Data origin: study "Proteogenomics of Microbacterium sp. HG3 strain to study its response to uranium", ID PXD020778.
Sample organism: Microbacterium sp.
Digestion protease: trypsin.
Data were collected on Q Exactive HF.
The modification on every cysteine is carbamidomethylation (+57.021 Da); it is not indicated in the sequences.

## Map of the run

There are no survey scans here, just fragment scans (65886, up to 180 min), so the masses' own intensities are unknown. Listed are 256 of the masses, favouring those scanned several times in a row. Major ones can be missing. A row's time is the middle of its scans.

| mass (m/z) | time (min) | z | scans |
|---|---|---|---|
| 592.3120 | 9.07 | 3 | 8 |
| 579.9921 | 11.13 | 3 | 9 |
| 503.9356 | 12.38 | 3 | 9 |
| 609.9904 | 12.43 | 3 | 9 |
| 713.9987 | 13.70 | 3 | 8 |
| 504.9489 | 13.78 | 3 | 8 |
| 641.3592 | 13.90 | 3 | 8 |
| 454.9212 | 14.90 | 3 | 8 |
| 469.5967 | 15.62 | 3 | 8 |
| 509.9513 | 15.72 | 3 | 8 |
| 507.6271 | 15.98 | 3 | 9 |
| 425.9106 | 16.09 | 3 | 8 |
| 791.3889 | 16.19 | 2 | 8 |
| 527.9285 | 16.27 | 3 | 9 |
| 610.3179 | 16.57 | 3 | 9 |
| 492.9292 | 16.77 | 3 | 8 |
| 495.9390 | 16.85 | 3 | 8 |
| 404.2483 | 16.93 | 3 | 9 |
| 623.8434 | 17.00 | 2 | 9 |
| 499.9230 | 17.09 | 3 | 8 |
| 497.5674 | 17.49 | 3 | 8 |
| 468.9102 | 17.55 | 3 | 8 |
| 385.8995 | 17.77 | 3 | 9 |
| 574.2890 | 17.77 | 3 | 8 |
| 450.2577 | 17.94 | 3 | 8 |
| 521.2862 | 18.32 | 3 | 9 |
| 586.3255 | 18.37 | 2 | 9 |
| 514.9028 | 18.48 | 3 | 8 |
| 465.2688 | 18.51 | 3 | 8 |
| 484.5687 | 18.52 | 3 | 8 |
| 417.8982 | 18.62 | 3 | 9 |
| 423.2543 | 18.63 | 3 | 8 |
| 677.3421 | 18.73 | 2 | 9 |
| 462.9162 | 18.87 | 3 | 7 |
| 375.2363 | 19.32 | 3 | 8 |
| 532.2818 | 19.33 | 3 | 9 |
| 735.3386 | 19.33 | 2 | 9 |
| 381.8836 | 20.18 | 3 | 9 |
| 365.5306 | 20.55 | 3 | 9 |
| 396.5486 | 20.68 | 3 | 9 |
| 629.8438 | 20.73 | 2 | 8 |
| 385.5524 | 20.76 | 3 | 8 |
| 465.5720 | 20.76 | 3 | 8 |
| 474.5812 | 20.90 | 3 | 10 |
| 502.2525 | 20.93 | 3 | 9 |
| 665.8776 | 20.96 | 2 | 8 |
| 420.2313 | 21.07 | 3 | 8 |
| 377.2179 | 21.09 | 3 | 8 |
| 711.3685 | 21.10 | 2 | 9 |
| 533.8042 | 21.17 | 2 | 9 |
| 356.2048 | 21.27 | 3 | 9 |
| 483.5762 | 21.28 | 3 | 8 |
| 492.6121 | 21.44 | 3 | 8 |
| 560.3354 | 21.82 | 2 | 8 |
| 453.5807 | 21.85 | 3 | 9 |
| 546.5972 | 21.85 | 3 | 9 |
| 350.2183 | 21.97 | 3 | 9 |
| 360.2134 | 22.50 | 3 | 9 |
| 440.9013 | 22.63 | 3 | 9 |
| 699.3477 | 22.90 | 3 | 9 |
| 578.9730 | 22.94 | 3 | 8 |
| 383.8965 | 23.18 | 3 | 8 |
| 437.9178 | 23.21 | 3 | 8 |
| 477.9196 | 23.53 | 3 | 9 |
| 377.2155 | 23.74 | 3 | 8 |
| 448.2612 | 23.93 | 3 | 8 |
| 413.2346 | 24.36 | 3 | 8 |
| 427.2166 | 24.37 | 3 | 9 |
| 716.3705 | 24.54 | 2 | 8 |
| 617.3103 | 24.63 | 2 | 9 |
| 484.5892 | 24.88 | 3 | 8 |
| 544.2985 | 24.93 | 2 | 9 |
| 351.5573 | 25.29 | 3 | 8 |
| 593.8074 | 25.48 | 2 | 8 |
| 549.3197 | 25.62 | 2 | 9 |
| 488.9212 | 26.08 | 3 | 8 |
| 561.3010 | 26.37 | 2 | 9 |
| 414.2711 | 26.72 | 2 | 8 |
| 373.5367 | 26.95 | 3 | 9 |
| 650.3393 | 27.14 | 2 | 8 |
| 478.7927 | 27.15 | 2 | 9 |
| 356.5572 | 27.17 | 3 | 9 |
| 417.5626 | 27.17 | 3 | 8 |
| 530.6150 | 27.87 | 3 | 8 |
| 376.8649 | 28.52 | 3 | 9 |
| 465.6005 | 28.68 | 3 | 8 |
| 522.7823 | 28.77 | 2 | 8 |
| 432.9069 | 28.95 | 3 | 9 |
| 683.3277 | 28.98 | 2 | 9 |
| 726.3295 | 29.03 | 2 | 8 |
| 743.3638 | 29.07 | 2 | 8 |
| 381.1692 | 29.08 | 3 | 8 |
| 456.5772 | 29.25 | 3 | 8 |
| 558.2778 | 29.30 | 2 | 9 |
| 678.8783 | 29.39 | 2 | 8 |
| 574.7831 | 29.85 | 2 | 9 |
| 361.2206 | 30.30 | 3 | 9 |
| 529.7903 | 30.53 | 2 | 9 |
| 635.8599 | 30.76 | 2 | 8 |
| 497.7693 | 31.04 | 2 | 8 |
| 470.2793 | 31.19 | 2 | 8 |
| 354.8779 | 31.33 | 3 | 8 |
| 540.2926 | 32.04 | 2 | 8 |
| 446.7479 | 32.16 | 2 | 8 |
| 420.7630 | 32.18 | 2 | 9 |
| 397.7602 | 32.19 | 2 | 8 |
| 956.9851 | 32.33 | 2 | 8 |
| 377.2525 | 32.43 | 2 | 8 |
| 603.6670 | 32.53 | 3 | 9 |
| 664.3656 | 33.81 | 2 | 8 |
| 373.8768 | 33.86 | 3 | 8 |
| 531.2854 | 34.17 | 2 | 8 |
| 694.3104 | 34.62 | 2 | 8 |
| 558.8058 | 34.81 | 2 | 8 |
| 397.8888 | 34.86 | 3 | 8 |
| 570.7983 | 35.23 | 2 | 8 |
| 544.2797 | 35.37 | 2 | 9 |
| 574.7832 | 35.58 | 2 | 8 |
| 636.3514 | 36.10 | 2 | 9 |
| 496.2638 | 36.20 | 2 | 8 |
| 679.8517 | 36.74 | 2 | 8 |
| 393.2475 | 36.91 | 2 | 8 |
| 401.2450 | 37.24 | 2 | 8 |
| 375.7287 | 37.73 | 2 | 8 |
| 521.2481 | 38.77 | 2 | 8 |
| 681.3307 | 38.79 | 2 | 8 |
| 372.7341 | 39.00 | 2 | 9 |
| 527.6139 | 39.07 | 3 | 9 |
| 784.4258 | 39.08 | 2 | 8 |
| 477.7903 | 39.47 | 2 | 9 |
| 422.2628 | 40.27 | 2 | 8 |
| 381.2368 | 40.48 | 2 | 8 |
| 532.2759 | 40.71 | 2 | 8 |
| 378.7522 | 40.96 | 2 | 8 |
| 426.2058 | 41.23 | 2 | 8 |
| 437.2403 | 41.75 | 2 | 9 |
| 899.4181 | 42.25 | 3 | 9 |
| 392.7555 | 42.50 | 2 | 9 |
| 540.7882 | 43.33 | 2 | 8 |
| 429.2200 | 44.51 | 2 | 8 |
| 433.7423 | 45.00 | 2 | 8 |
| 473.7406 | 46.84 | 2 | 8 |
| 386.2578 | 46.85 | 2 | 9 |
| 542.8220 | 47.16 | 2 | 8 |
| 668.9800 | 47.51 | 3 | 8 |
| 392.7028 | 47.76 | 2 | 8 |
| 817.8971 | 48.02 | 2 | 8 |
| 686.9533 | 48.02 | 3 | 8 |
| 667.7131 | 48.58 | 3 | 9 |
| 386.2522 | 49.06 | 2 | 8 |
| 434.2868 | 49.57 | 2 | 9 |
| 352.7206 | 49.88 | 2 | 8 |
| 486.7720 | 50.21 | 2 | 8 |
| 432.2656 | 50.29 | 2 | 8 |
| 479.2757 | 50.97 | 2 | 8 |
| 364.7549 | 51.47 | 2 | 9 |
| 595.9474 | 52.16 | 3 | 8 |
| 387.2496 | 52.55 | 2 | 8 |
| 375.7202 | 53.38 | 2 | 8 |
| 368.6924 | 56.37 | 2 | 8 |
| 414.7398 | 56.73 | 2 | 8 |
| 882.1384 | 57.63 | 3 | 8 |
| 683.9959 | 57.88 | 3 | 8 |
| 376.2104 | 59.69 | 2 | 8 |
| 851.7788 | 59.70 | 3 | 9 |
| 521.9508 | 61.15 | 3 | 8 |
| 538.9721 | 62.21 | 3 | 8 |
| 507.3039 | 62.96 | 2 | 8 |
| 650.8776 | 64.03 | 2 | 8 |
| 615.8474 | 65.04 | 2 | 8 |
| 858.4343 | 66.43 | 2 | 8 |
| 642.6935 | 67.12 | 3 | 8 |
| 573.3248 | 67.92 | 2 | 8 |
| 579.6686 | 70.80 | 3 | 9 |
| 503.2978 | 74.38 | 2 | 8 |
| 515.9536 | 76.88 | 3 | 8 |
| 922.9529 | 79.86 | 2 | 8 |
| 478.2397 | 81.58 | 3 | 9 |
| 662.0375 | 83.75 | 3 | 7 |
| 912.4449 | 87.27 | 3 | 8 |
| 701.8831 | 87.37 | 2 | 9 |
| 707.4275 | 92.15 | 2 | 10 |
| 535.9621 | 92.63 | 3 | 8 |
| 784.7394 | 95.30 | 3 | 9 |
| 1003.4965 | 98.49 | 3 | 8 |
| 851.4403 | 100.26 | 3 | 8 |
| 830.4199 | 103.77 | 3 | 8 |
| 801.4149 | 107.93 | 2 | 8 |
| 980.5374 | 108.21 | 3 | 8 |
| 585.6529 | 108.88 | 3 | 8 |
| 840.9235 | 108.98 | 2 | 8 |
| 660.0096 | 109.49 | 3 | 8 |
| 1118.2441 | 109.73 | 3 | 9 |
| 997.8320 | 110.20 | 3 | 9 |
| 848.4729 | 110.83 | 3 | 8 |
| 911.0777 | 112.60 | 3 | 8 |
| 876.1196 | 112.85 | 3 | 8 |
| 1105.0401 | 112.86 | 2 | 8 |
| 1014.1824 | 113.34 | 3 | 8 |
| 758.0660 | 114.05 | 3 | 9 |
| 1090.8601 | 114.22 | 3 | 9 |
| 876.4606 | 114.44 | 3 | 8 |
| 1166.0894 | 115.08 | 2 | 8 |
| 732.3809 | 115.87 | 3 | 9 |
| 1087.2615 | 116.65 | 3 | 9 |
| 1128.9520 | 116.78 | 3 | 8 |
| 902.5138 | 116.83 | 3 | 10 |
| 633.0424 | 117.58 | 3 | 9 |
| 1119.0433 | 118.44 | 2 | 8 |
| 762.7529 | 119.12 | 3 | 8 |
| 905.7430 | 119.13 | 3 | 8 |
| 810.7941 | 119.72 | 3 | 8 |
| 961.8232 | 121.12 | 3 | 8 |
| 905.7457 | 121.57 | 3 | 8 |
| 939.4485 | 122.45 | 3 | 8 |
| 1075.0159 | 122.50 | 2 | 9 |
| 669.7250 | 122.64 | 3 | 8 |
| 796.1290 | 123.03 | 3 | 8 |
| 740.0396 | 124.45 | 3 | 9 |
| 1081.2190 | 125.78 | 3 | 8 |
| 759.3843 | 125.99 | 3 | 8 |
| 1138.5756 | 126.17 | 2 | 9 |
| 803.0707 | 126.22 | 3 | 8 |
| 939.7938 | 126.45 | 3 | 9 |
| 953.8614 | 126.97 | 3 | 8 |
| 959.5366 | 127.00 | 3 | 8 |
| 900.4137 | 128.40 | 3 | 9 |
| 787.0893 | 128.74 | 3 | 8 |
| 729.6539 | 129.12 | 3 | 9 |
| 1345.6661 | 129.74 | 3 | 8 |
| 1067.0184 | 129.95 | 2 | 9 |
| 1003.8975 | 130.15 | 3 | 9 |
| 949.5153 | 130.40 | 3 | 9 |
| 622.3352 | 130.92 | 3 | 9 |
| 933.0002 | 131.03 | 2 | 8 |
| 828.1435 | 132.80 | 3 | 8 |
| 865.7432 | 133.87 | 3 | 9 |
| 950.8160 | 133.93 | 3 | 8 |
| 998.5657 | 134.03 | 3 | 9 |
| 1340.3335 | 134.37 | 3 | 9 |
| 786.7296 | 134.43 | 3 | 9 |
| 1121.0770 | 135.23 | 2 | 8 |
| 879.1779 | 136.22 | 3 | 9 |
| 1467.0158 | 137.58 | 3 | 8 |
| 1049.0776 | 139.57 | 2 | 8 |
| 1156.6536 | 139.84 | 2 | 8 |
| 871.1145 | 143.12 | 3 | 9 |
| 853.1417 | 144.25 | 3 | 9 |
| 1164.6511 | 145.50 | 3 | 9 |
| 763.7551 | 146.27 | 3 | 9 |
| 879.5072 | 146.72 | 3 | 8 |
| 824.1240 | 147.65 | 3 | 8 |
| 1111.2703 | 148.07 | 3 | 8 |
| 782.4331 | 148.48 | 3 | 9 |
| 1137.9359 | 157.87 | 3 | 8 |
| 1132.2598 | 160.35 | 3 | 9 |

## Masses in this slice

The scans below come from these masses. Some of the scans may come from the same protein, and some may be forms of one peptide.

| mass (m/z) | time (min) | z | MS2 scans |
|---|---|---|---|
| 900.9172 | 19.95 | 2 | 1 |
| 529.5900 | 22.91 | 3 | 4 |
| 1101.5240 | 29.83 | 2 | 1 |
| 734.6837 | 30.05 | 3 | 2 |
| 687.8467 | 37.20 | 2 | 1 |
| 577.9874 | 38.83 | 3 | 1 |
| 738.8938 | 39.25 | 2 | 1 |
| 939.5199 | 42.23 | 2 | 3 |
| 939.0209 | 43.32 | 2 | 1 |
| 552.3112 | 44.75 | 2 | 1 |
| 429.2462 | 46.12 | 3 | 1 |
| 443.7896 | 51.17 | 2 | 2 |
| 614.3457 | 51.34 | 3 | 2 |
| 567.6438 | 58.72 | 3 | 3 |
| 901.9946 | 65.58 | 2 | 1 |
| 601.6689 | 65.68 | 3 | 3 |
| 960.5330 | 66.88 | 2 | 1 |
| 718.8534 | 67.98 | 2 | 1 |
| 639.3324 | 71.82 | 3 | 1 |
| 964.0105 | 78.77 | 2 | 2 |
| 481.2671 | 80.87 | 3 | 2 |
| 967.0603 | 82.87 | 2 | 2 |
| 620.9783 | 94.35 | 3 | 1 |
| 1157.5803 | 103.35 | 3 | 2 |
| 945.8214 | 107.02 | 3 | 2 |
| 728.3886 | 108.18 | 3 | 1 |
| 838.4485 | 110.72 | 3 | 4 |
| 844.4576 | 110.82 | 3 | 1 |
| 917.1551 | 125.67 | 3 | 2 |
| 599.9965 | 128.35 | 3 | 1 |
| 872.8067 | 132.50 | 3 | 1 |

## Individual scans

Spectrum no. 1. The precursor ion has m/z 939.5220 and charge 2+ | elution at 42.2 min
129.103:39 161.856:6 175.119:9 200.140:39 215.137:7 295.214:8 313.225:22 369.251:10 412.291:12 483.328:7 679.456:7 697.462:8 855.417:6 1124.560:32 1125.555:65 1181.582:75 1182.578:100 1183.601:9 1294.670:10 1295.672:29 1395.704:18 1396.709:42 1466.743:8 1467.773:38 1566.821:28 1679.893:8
Peak labels:
  175.119 y1 +R
  855.417 y7
  1124.560 y10 +PAT
  1181.582 y11 +G
  1294.670 y12 +L
  1395.704 y13 +T
  1466.743 y14 +A
  200.140 b2 +AK
  313.225 b3 +I
  412.291 b4 +V
  483.328 b5 +A
  697.462 b7 +TL
  295.214 b3-18
  679.456 b7-18
  1182.578 y11 iso1
Top candidate: AKIVATLGPATSTYETVR [99%]
From: Pyruvate kinase (pyk, A0AAD4A091, Microbacterium maritypicum)

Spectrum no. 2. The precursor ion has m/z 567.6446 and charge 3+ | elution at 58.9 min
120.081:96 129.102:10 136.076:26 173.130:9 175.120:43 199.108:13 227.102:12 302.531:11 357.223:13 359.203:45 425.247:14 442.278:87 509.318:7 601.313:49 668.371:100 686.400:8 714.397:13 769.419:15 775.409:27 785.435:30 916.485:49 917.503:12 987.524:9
Peak labels:
  175.120 y1 +R
  442.278 y4 +PGI
  668.371 y6 +PE
  769.419 y7 +T
  916.485 y8 +F
  987.524 y9 +A
  357.223 b3 +SRI
  601.313 b5 +PM[+15.9949]
  714.397 b6 +I
  785.435 b7 +A
  425.247 y4-17
  686.400 a6
  199.108 internal-TP
  227.102 internal-PE
  120.081 immonium F
Top candidate: SRIPM[+15.9949]IAFTPEPGIR [99%]
From: Pyruvate kinase (pyk, A0AAD4A091, Microbacterium maritypicum)

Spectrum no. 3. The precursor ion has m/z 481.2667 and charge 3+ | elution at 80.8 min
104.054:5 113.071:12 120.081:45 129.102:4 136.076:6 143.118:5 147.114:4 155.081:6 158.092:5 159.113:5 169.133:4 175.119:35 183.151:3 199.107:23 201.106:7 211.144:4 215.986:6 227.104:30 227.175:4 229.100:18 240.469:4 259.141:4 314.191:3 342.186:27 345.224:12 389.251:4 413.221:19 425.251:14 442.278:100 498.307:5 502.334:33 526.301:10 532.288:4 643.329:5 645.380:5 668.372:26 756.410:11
Against scan 2, this peptide measures about 259.13 Da lighter. Shared peaks include that scan's y1, y4 and y6. Shifted by that mass: that scan's b5 to 342.186 (b3 here), b7 to 526.301 (b5 here).
Peak labels:
  175.119 y1 +R
  345.224 y3 +GI
  442.278 y4 +P
  668.372 y6 +PE
  211.144 b2 +IP
  342.186 b3 +M
  526.301 b5 +IA
  158.092 y1-17
  425.251 y4-17
  756.410 b7-18
  183.151 a2
  314.191 a3
  498.307 a5
  155.081 internal-PG
  199.107 internal-TP
  201.106 internal-PM-28
  227.104 internal-PE
  229.100 internal-PM
  413.221 internal-PMIA
  104.054 immonium M
  120.081 immonium F
Top candidate: IPMIAFTPEPGIR [75%]; else IPMLAFTPEPGIR [25%]
Mass alone cannot separate the I and L versions.
From: Pyruvate kinase (pyk, A0AAD4A091, Microbacterium maritypicum)

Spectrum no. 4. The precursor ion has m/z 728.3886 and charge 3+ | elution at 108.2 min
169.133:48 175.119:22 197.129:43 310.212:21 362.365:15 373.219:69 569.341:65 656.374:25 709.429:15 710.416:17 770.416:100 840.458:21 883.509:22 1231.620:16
Peak labels:
  175.119 y1 +R
  373.219 y3 +PT
  569.341 y5 +PV
  656.374 y6 +S
  770.416 y7 +N
  883.509 y8 +I
  197.129 b2 +PV
  310.212 b3 +I
  709.429 b7
  840.458 b8 +M
  169.133 a2
Top candidate: PVIVATQMLESMINSPVPTR [99%]
From: Pyruvate kinase (pyk, A0AAD4A091, Microbacterium maritypicum)

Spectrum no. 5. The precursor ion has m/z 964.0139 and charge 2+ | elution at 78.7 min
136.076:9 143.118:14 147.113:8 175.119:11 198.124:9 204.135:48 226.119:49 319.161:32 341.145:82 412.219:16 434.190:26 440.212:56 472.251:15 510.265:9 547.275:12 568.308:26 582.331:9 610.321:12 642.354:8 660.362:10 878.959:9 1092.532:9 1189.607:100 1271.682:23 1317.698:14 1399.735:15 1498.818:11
Peak labels:
  147.113 y1 +K
  204.135 y2 +G
  319.161 y3 +D
  434.190 y4 +D
  547.275 y5 +I
  660.362 y6 +L
  1189.607 y11
  1317.698 y12 +K
  878.959 y16(2+)
  610.321 b6
  642.354 y6-18
  1399.735 y13-17
  143.118 a2
  582.331 a6
  198.124 internal-PQ-28
  226.119 internal-PQ
  341.145 internal-PQD
  440.212 internal-PQDV
  568.308 internal-PQDVK
Top candidate: GLPQDVKPGDFLLIDDGK [99%]
From: Pyruvate kinase (pyk, A0AAD4A091, Microbacterium maritypicum)

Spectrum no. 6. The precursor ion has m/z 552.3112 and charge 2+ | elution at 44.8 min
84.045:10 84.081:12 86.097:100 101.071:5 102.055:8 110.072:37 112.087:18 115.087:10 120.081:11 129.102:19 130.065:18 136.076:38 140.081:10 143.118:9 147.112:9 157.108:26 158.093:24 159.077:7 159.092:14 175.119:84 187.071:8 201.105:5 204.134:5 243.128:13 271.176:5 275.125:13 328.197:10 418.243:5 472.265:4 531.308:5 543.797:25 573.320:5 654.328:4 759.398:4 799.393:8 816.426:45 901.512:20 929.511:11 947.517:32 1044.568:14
Peak labels:
  175.119 y1 +R
  531.308 y4 +WGI
  947.517 y8
  472.265 b4
  573.320 b5 +T
  759.398 b6 +W
  816.426 b7 +G
  929.511 b8 +I
  157.108 y1-18
  158.093 y1-17
  271.176 y2-17
  328.197 y3-17
  799.393 b7-17
  901.512 a8
  543.797 prec-17(2+)
  86.097 immonium L/I
  112.087 immonium R-17
  159.092 immonium W
Top candidate: RMALTWGIR [99%]
From: Pyruvate kinase (pyk, A0AAD4A091, Microbacterium maritypicum)

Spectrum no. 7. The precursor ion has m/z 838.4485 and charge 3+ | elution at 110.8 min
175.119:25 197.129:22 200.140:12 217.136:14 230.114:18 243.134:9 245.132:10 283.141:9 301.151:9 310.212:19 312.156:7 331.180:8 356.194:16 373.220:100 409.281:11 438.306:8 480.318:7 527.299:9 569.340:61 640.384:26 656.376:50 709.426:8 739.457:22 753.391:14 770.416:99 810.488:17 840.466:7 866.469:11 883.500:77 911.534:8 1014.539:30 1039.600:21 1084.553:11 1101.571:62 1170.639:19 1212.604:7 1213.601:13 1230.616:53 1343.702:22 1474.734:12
Relative to scan 4, the neutral mass is about 330.18 Da heavier. Recurring here: that scan's y1, y3, y5, y6, y7 and y8. Shifted by that mass: that scan's b2 to 527.299 (b5 here), b3 to 640.384 (b6 here), b7 to 1039.600 (b10 here), b8 to 1170.639 (b11 here).
Peak labels:
  175.119 y1 +R
  373.220 y3 +PT
  569.340 y5 +PV
  656.376 y6 +S
  770.416 y7 +N
  883.500 y8 +I
  1014.539 y9 +M
  1101.571 y10 +S
  1230.616 y11 +E
  1343.702 y12 +L
  1474.734 y13 +M
  331.180 b3 +MAK
  527.299 b5 +PV
  640.384 b6 +I
  739.457 b7 +V
  810.488 b8 +A
  911.534 b9 +T
  1039.600 b10 +Q
  1170.639 b11 +M
  356.194 y3-17
  753.391 y7-17
  866.469 y8-17
  1084.553 y10-17
  1212.604 y11-18
  197.129 internal-PV
  200.140 internal-AK
  217.136 internal-ML-28
  230.114 internal-TQ
  243.134 internal-LE
  245.132 internal-ML
  283.141 internal-ATQ-18
  301.151 internal-ATQ
  310.212 internal-PVI
  409.281 internal-PVIV
  438.306 internal-KPVI
  480.318 internal-PVIVA
Top candidate: MAKPVIVATQMLESMINSPVPTR [99%]
From: Pyruvate kinase (pyk, A0AAD4A091, Microbacterium maritypicum)

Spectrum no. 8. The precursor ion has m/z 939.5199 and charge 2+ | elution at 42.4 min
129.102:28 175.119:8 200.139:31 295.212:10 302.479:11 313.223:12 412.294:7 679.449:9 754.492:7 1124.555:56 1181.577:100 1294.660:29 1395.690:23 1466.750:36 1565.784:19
The same precursor as scan 1 and at about the same time. The peaks in common include scan 1's b2, b3, b4, y1, y10, y11, y12 and y14.
Peak labels:
  175.119 y1 +R
  1124.555 y10
  1181.577 y11 +G
  1294.660 y12 +L
  1466.750 y14 +AT
  200.139 b2 +AK
  313.223 b3 +I
  412.294 b4 +V
  754.492 b8
  295.212 b3-18
  679.449 b7-18
Top candidate: AKIVATLGPATSTYETVR [90%]
From: Pyruvate kinase (pyk, A0AAD4A091, Microbacterium maritypicum)

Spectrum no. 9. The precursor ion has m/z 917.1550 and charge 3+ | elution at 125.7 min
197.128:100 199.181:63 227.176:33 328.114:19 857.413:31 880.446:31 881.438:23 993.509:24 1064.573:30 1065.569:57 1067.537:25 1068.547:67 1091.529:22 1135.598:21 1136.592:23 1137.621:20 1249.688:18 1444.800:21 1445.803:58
Peak labels: nothing assigned
Top candidate: none found

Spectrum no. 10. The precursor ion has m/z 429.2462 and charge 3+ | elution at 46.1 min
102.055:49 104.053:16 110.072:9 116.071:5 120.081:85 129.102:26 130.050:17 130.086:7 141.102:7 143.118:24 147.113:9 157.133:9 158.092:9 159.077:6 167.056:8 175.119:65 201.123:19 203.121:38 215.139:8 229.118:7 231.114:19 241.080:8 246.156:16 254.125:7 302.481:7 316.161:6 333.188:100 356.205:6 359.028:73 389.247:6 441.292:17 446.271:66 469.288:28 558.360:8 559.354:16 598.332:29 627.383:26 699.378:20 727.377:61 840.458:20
Peak labels:
  175.119 y1 +R
  333.188 y3 +GT
  446.271 y4 +L
  559.354 y5 +L
  356.205 b4
  469.288 b5 +I
  598.332 b6 +E
  727.377 b7 +E
  840.458 b8 +L
  158.092 y1-17
  316.161 y3-17
  441.292 a5
  699.378 a7
  159.077 internal-GT
  102.055 immonium E
Top candidate: ARAGIEELLGTR [99%]

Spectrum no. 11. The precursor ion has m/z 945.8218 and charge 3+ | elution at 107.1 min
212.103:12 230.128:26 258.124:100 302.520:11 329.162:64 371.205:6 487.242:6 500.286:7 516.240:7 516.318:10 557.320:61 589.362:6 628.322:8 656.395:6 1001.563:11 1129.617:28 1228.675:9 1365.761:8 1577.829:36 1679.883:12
Peak labels:
  557.320 y4
  656.395 y5 +V
  1001.563 y8 +TML
  1129.617 y9 +Q
  1228.675 y10 +V
  1365.761 y11 +H
  1577.829 y13 +PD
  258.124 b2 +AW
  329.162 b3 +A
  628.322 b5 +WL
  230.128 a2
  371.205 internal-AWL
Top candidate: AWAWLNASSAVTPDHVQTMLVPVWR [90%]
From: MoxR family ATPase (F6W70_05950, A0AAD3X435, Microbacterium maritypicum)

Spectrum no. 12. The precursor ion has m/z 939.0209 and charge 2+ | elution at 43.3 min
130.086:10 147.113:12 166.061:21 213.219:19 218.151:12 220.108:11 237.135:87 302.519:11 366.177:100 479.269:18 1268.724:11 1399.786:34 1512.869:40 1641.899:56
Peak labels:
  147.113 y1 +K
  218.151 y2 +A
  237.135 b2 +VH
  366.177 b3 +E
  479.269 b4 +I
  130.086 y1-17
  1641.899 b15-18
Top candidate: VHEIMAEEGVRVPVIAK [90%]
From: Pyruvate kinase (pyk, A0AAD4A091, Microbacterium maritypicum)

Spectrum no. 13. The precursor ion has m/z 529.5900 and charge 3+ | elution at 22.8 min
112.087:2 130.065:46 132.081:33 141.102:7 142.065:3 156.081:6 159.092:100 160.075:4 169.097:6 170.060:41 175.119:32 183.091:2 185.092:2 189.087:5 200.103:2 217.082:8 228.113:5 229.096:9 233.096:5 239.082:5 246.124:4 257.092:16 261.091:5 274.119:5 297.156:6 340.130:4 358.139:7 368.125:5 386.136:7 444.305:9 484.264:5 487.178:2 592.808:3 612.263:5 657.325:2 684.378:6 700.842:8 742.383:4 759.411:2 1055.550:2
Peak labels:
  175.119 y1 +R
  444.305 y3 +IR
  759.411 y6 +AED
  1055.550 y9 +PAQ
  592.808 y10(2+) +E
  657.325 y11(2+) +E
  700.842 y12(2+) +S
  274.119 b2 +WS
  742.383 y6-17
  246.124 a2
  297.156 internal-PAQ
  612.263 internal-PAQAED
  112.087 immonium R-17
  159.092 immonium W
Top candidate: WSEEPAQAEDIRR [99%]

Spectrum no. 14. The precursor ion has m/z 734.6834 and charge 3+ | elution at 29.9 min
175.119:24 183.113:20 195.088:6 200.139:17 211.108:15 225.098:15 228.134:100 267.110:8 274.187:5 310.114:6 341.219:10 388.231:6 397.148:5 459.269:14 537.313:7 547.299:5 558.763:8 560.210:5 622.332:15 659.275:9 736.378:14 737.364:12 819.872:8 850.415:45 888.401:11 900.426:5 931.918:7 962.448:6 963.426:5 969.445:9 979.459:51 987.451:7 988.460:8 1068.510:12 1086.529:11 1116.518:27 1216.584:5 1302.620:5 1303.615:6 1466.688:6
Peak labels:
  175.119 y1 +R
  274.187 y2 +V
  388.231 y3 +N
  459.269 y4 +A
  736.378 y6 +NY
  850.415 y7 +N
  979.459 y8 +E
  1116.518 y9 +H
  558.763 y9(2+)
  1302.620 y11 +SV
  228.134 b2 +LN
  341.219 b3 +L
  622.332 b6 +SHG
  737.364 b7 +D
  900.426 b8 +Y
  987.451 b9 +S
  1086.529 b10 +V
  211.108 b2-17
  547.299 b5-18
  969.445 b9-18
  1068.510 b10-18
  200.139 a2
  195.088 internal-HG
  225.098 internal-SH
  267.110 internal-HE
  310.114 internal-HGD
  397.148 internal-SHGD
  988.460 b9 iso1
  1303.615 y11 iso1
Top candidate: LNLSHGDYSVHENNYANVR [99%]
From: Pyruvate kinase (pyk, A0AAD4A091, Microbacterium maritypicum)

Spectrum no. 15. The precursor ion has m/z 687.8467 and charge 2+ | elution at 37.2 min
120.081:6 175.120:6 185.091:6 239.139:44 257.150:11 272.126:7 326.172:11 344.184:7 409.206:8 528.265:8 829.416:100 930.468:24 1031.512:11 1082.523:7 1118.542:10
Peak labels:
  175.120 y1 +R
  829.416 y8
  930.468 y9 +T
  1031.512 y10 +T
  1118.542 y11 +S
  257.150 b2 +[+42.0106]-TL
  344.184 b3 +S
  239.139 b2-18
  326.172 b3-18
  528.265 b5-18
Top candidate: [+42.0106]-TLSTTPEQASAAR [90%]

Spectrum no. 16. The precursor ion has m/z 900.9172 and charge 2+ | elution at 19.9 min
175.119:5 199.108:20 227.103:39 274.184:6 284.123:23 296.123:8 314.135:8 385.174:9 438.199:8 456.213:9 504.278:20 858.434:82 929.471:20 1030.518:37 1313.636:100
Peak labels:
  175.119 y1 +R
  504.278 y4 +TEV
  858.434 y8
  929.471 y9 +A
  1030.518 y10 +T
  1313.636 y13 +PGE
  199.108 internal-PE-28
  227.103 internal-PE
  284.123 internal-EPG
  296.123 internal-SPE-18
  314.135 internal-SPE
  385.174 internal-PGET
  456.213 internal-PGETA
Top candidate: SSSPEPGETAPAADTEVR [90%]

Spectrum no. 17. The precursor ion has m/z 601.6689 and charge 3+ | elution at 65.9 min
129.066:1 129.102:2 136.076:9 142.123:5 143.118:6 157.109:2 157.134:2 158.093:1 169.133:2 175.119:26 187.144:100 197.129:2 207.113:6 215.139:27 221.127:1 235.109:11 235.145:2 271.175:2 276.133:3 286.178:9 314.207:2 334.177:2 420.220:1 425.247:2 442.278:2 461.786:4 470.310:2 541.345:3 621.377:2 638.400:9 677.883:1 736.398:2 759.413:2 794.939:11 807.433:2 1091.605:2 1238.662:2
Peak labels:
  175.119 y1 +R
  442.278 y4 +PGL
  541.345 y5 +V
  271.175 y5(2+)
  638.400 y6 +P
  461.786 y9(2+) +AGR
  677.883 y13(2+)
  759.413 y14(2+) +Y
  794.939 y15(2+) +A
  215.139 b2 +TI
  286.178 b3 +A
  157.109 y1-18
  158.093 y1-17
  425.247 y4-17
  621.377 y6-17
  1091.605 y11-17
  1238.662 y12-17
  197.129 b2-18
  187.144 a2
  129.066 internal-AG
  207.113 internal-AY-28
  235.109 internal-AY
  334.177 internal-AYV
  136.076 immonium Y
Top candidate: TIAYVFADAGRPVPGLR [99%]
From: Homoserine kinase (thrB, A0AAJ5V917, Microbacterium maritypicum)

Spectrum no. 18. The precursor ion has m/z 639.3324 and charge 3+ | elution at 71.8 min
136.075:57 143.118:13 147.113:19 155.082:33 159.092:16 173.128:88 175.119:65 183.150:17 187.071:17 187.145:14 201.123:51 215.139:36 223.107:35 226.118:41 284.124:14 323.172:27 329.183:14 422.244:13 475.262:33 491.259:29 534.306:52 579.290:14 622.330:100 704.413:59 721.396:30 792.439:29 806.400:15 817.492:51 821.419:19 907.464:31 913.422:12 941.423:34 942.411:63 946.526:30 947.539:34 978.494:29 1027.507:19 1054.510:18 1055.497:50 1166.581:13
Peak labels:
  175.119 y1 +R
  475.262 y4 +NVS
  622.330 y5 +F
  721.396 y6 +V
  792.439 y7 +A
  907.464 y8 +D
  978.494 y9 +A
  1166.581 y11 +ST
  201.123 b2 +SL
  329.183 b3 +Q
  173.128 a2
  323.172 internal-QPP
Top candidate: SLQPPQVSTADAVFNVSR [99%]
From: Homoserine kinase (thrB, A0AAJ5V917, Microbacterium maritypicum)

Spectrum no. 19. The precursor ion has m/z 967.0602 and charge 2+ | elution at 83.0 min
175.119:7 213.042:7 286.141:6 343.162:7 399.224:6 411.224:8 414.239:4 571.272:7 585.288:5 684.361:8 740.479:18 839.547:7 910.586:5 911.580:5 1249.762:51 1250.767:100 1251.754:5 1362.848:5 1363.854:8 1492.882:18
Peak labels:
  175.119 y1 +R
  740.479 y6
  839.547 y7 +V
  910.586 y8 +A
  1249.762 y11 +PLE
  1362.848 y12 +L
  286.141 b3 +GDL
  343.162 b4 +G
  571.272 b6 +VE
  684.361 b7 +L
  399.224 internal-LGVE
  411.224 internal-PLEA
  1363.854 y12 iso1
Top candidate: GDLGVELPLEAVPIVQKR [90%]
From: Pyruvate kinase (pyk, A0AAD4A091, Microbacterium maritypicum)

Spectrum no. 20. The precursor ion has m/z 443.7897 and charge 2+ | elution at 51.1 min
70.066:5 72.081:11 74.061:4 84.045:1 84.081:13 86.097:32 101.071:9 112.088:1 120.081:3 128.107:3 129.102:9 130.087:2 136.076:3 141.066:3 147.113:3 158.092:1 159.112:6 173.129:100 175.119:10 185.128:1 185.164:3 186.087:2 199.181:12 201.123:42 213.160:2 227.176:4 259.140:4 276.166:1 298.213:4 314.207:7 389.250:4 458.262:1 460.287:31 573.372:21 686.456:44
Peak labels:
  175.119 y1 +R
  276.166 y2 +T
  389.250 y3 +L
  460.287 y4 +A
  573.372 y5 +I
  686.456 y6 +L
  201.123 b2 +TV
  314.207 b3 +L
  158.092 y1-17
  259.140 y2-17
  74.061 a1
  173.129 a2
  185.128 internal-IA
  185.164 internal-VL-28
  199.181 internal-LI-28
  213.160 internal-VL
  227.176 internal-LI
  298.213 internal-LIA
  72.081 immonium V
  86.097 immonium L/I
  112.088 immonium R-17
Top candidate: TVLIALTR [99%]
From: Polyprenyl synthetase family protein (F6W70_10395, A0AAD3X5K7, Microbacterium maritypicum)

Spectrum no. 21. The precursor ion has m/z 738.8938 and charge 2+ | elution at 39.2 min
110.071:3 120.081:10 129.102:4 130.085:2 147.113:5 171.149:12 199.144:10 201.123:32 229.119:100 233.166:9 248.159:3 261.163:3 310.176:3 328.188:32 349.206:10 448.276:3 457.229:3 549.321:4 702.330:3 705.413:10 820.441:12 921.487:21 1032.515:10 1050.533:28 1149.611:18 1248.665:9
Peak labels:
  147.113 y1 +K
  248.159 y2 +T
  349.206 y3 +T
  448.276 y4 +V
  549.321 y5 +T
  705.413 y7 +GV
  820.441 y8 +D
  921.487 y9 +T
  1050.533 y10 +E
  1149.611 y11 +V
  1248.665 y12 +V
  229.119 b2 +VE
  328.188 b3 +V
  129.102 y1-18
  130.085 y1-17
  1032.515 y10-18
  310.176 b3-18
  201.123 a2
  171.149 internal-VV-28
  199.144 internal-VV
  457.229 internal-EVVE
Top candidate: VEVVETDGVTVTTK [98%]
From: Pyruvate kinase (pyk, A0AAD4A091, Microbacterium maritypicum)

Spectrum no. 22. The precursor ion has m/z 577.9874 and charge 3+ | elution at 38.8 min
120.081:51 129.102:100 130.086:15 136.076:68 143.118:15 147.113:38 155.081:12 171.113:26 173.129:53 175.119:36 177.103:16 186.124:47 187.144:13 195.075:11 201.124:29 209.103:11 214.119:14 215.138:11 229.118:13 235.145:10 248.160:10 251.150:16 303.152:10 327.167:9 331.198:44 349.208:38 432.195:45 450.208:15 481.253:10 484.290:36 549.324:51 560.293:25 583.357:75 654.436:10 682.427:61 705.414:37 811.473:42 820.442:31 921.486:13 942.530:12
Compared with scan 21, the neutral mass is about 255.17 Da heavier. Recurring here: that scan's y1, y2, y3, y5, y7, y8 and y9. Shifted by that mass: that scan's b2 to 484.290 (b4 here), b3 to 583.357 (b5 here).
Peak labels:
  147.113 y1 +K
  248.160 y2 +T
  349.208 y3 +T
  549.324 y5 +TV
  705.414 y7 +GV
  820.442 y8 +D
  921.486 y9 +T
  484.290 b4
  583.357 b5 +V
  682.427 b6 +V
  811.473 b7 +E
  129.102 y1-18
  130.086 y1-17
  331.198 y3-18
  120.081 b2-17(2+)
  173.129 internal-VT-28
  201.124 internal-VT
  229.118 internal-VE
Top candidate: VRVEVVETDGVTVTTK [98%]
From: Pyruvate kinase (pyk, A0AAD4A091, Microbacterium maritypicum)

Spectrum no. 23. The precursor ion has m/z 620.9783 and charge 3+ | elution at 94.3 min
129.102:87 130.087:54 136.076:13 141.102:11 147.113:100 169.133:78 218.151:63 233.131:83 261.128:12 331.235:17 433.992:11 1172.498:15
Peak labels:
  147.113 y1 +K
  218.151 y2 +A
  331.235 y3 +L
  261.128 b2 +M[+15.9949]L
  129.102 y1-18
  130.087 y1-17
  233.131 a2
Top candidate: M[+15.9949]LDFIRFDDDFVLAK [90%]
From: TrkA family potassium uptake protein (NMQ05_03625, A0ACD4B7L0, Microbacterium maritypicum)

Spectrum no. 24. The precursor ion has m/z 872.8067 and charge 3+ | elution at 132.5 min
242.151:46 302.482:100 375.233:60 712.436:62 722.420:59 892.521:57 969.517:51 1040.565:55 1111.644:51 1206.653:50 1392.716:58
Peak labels:
  375.233 y3 +LSR
  722.420 y6 +AYL
  892.521 y8 +GL
  1206.653 y11 +NAE
  1392.716 y13 +DA
  712.436 b6
  1040.565 b10
  242.151 internal-GLA
Top candidate: RSELLLAAADAIDANAEGLAYLLSR [90%]

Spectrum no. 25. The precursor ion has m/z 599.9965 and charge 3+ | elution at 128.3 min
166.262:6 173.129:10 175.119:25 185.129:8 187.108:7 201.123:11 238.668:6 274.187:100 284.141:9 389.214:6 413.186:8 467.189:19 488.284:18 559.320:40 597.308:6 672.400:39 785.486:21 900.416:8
Peak labels:
  175.119 y1 +R
  274.187 y2 +V
  389.214 y3 +D
  488.284 y4 +V
  559.320 y5 +A
  672.400 y6 +L
  785.486 y7 +L
  201.123 b2 +VT
  900.416 b8
  173.129 a2
  185.129 internal-AL
  284.141 internal-PW
Top candidate: VTDTPWEALLLAVDVR [99%]
From: Homoserine kinase (thrB, A0AAJ5V917, Microbacterium maritypicum)

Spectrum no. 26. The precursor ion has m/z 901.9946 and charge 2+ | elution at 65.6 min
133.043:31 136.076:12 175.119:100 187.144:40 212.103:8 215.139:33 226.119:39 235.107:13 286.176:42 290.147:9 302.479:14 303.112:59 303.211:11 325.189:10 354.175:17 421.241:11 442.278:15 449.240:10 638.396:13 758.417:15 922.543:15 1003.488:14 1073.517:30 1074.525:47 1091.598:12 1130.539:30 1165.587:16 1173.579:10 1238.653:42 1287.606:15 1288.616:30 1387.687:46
Same neutral mass as scan 17, in a different charge state and at about the same time. Recurring here: scan 17's b2, b3, y1, y4 and y6.
Peak labels:
  175.119 y1 +R
  442.278 y4 +PGL
  638.396 y6 +PV
  922.543 y9 +AGR
  215.139 b2 +TI
  286.176 b3 +A
  449.240 b4 +Y
  1165.587 b11
  1091.598 y11-17
  1238.653 y12-17
  187.144 a2
  421.241 a4
  235.107 internal-AY
  136.076 immonium Y
Top candidate: TIAYVFADAGRPVPGLR [90%]
From: Homoserine kinase (thrB, A0AAJ5V917, Microbacterium maritypicum)

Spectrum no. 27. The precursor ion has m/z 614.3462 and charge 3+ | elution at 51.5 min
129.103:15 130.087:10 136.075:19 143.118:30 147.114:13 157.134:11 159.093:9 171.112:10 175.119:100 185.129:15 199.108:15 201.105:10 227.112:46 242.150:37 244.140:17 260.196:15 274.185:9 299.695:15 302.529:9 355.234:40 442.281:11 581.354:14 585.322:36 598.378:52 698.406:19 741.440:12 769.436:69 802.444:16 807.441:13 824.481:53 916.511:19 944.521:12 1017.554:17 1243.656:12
Peak labels:
  175.119 y1 +R
  598.378 y5
  299.695 y5(2+)
  824.481 y7 +PE
  244.140 b2 +SR
  585.322 b5 +IPM
  698.406 b6 +I
  769.436 b7 +A
  916.511 b8 +F
  1017.554 b9 +T
  1243.656 b11 +PE
  581.354 y5-17
  807.441 y7-17
  227.112 b2-17
  143.118 internal-GI-28
  157.134 internal-IA-28
  171.112 internal-GI
  185.129 internal-IA
  199.108 internal-TP
Top candidate: SRIPMIAFTPEPGIRR [99%]
From: Pyruvate kinase (pyk, A0AAD4A091, Microbacterium maritypicum)

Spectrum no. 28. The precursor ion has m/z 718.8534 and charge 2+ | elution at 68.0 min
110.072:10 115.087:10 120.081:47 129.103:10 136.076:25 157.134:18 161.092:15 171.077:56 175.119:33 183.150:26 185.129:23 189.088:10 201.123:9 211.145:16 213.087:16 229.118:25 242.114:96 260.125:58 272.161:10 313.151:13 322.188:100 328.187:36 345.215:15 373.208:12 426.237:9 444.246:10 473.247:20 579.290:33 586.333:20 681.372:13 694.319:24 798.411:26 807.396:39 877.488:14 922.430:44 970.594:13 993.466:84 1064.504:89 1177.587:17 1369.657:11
Peak labels:
  175.119 y1 +R
  322.188 y2 +F
  579.290 y5 +AAD
  694.319 y6 +D
  807.396 y7 +L
  922.430 y8 +D
  993.466 y9 +A
  1064.504 y10 +A
  1177.587 y11 +L
  189.088 b2 +TS
  260.125 b3 +A
  373.208 b4 +L
  444.246 b5 +A
  171.077 b2-18
  242.114 b3-18
  426.237 b5-18
  161.092 a2
  345.215 a4
  157.134 internal-AL-28
  185.129 internal-AL
  201.123 internal-DL-28
  229.118 internal-DL
  272.161 internal-SAL
  120.081 immonium F
Top candidate: TSALAADLDAADFR [99%]

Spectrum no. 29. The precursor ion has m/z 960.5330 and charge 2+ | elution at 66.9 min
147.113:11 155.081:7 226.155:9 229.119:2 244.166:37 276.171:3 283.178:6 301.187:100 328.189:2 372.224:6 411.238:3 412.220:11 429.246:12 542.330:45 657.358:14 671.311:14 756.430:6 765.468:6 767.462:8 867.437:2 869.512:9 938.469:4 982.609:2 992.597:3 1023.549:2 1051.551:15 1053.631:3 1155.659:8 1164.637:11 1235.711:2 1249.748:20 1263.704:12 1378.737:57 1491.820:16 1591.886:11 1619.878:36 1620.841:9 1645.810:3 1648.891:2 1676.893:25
Peak labels:
  147.113 y1 +K
  244.166 y2 +P
  301.187 y3 +G
  429.246 y4 +Q
  542.330 y5 +L
  657.358 y6 +D
  756.430 y7 +V
  869.512 y8 +L
  1053.631 y10 +AI
  1249.748 y12 +PV
  767.462 y15(2+) +AGR
  671.311 b7
  867.437 b9 +PV
  938.469 b10 +A
  1051.551 b11 +I
  1164.637 b12 +L
  1263.704 b13 +V
  1378.737 b14 +D
  1491.820 b15 +L
  1619.878 b16 +Q
  1676.893 b17 +G
  226.155 y2-18
  283.178 y3-18
  411.238 y4-18
  412.220 y4-17
  1235.711 a13
  1591.886 a16
  155.081 internal-GP
  229.119 internal-DL
  328.189 internal-LVD
Top candidate: AAEDAGRPVAILVDLQGPK [99%]
From: Pyruvate kinase (pyk, A0AAD4A091, Microbacterium maritypicum)

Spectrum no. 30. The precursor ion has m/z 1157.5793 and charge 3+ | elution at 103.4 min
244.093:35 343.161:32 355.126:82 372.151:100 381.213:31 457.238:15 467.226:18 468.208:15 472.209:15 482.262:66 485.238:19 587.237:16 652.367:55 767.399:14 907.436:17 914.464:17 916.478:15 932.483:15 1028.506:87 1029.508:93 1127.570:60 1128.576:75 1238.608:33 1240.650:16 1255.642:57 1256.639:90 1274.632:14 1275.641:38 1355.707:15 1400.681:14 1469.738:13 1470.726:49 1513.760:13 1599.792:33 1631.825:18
Peak labels: nothing assigned
Top candidate: unidentified
Seems to contain ions of: QDQLPSTHPIVAEINDLEDVQVNFDGITYAK [z=3] - b2 244.093, b3 372.151, y3 381.213, y4 482.262, b4 485.238, y6 652.367, y7 767.399, y8 914.464, y9 1028.506, y10 1127.570

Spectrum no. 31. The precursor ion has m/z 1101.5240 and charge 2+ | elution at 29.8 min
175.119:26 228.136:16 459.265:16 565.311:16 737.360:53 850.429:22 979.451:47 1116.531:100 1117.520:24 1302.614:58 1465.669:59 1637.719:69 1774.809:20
The same neutral mass as scan 14, in a different charge state and at about the same time. Shared peaks include that scan's b2, b7, y1, y4, y7, y8, y9 and y11.
Peak labels:
  175.119 y1 +R
  459.265 y4 +ANV
  850.429 y7 +NNY
  979.451 y8 +E
  1116.531 y9 +H
  1302.614 y11 +SV
  1465.669 y12 +Y
  1637.719 y14 +GD
  1774.809 y15 +H
  228.136 b2 +LN
  565.311 b5 +LSH
  737.360 b7 +GD
Top candidate: LNLSHGDYSVHENNYANVR [99%]
From: Pyruvate kinase (pyk, A0AAD4A091, Microbacterium maritypicum)

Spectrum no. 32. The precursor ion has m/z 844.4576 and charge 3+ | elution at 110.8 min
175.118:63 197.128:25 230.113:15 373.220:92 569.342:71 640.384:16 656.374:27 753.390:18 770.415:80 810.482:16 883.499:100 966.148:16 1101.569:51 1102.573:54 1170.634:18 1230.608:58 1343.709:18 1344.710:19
Peak labels:
  175.118 y1 +R
  373.220 y3 +PT
  569.342 y5 +PV
  656.374 y6 +S
  770.415 y7 +N
  883.499 y8 +I
  1101.569 y10 +SM
  1230.608 y11 +E
  1343.709 y12 +L
  640.384 b6
  810.482 b8 +VA
  753.390 y7-17
  197.128 internal-PV
  230.113 internal-TQ
  1102.573 y10 iso1
  1344.710 y12 iso1
Top candidate: MAKPVIVATQM[+15.9949]LESMINSPVPTR picked at isotope +2 [90%]
From: Pyruvate kinase (pyk, A0AAD4A091, Microbacterium maritypicum)

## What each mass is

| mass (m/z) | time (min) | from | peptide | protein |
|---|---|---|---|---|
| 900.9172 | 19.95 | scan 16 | SSSPEPGETAPAADTEVR | - |
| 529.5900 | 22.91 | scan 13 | WSEEPAQAEDIRR | - |
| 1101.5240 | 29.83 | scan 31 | LNLSHGDYSVHENNYANVR | pyk |
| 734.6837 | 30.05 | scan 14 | LNLSHGDYSVHENNYANVR | pyk |
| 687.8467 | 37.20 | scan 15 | [+42.0106]-TLSTTPEQASAAR | - |
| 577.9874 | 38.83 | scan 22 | VRVEVVETDGVTVTTK | pyk |
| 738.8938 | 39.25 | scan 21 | VEVVETDGVTVTTK | pyk |
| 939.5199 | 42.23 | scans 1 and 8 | AKIVATLGPATSTYETVR | pyk |
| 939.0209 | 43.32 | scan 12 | VHEIMAEEGVRVPVIAK | pyk |
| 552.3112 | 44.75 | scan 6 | RMALTWGIR | pyk |
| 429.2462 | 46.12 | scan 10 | ARAGIEELLGTR | - |
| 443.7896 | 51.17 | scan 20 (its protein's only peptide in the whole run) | TVLIALTR | Polyprenyl synthetase family protein (A0AAD3X5K7) (rests on one peptide) |
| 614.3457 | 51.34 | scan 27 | SRIPMIAFTPEPGIRR | pyk |
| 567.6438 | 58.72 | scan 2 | SRIPM[+15.9949]IAFTPEPGIR | pyk |
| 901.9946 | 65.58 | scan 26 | TIAYVFADAGRPVPGLR | thrB |
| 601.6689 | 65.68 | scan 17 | TIAYVFADAGRPVPGLR | thrB |
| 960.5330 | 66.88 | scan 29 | AAEDAGRPVAILVDLQGPK | pyk |
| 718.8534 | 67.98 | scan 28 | TSALAADLDAADFR | - |
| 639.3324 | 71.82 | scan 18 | SLQPPQVSTADAVFNVSR | thrB |
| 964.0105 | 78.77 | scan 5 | GLPQDVKPGDFLLIDDGK | pyk |
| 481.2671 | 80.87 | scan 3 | IPMIAFTPEPGIR (I or L uncertain) | pyk |
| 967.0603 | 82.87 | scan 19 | GDLGVELPLEAVPIVQKR | pyk |
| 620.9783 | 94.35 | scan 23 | M[+15.9949]LDFIRFDDDFVLAK | TrkA family potassium uptake protein (A0ACD4B7L0) |
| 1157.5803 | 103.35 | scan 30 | unknown | - |
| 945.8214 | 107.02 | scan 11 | AWAWLNASSAVTPDHVQTMLVPVWR | MoxR family ATPase (A0AAD3X435) |
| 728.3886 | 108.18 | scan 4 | PVIVATQMLESMINSPVPTR | pyk |
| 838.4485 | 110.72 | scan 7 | MAKPVIVATQMLESMINSPVPTR | pyk |
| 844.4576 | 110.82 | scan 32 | MAKPVIVATQM[+15.9949]LESMINSPVPTR picked at isotope +2 | pyk |
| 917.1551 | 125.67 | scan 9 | unknown | - |
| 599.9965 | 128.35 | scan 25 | VTDTPWEALLLAVDVR | thrB |
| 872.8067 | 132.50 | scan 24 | RSELLLAAADAIDANAEGLAYLLSR | - |

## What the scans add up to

- Scans 1, 2, 3, 4, 5, 6, 7, 8, 12, 14, 19, 21, 22, 27, 29, 31 and 32: 14 peptides of Pyruvate kinase (pyk, A0AAD4A091, Microbacterium maritypicum). These scans cover residues 4-21, 33-51, 53-71, 110-143, 201-217, 242-259, 267-289 and 388-412 of its 482 residues.
- Scans 17, 18, 25 and 26: 3 peptides of Homoserine kinase (thrB, A0AAJ5V917, Microbacterium maritypicum). These scans cover residues 79-95, 198-215 and 293-308 of its 320 residues.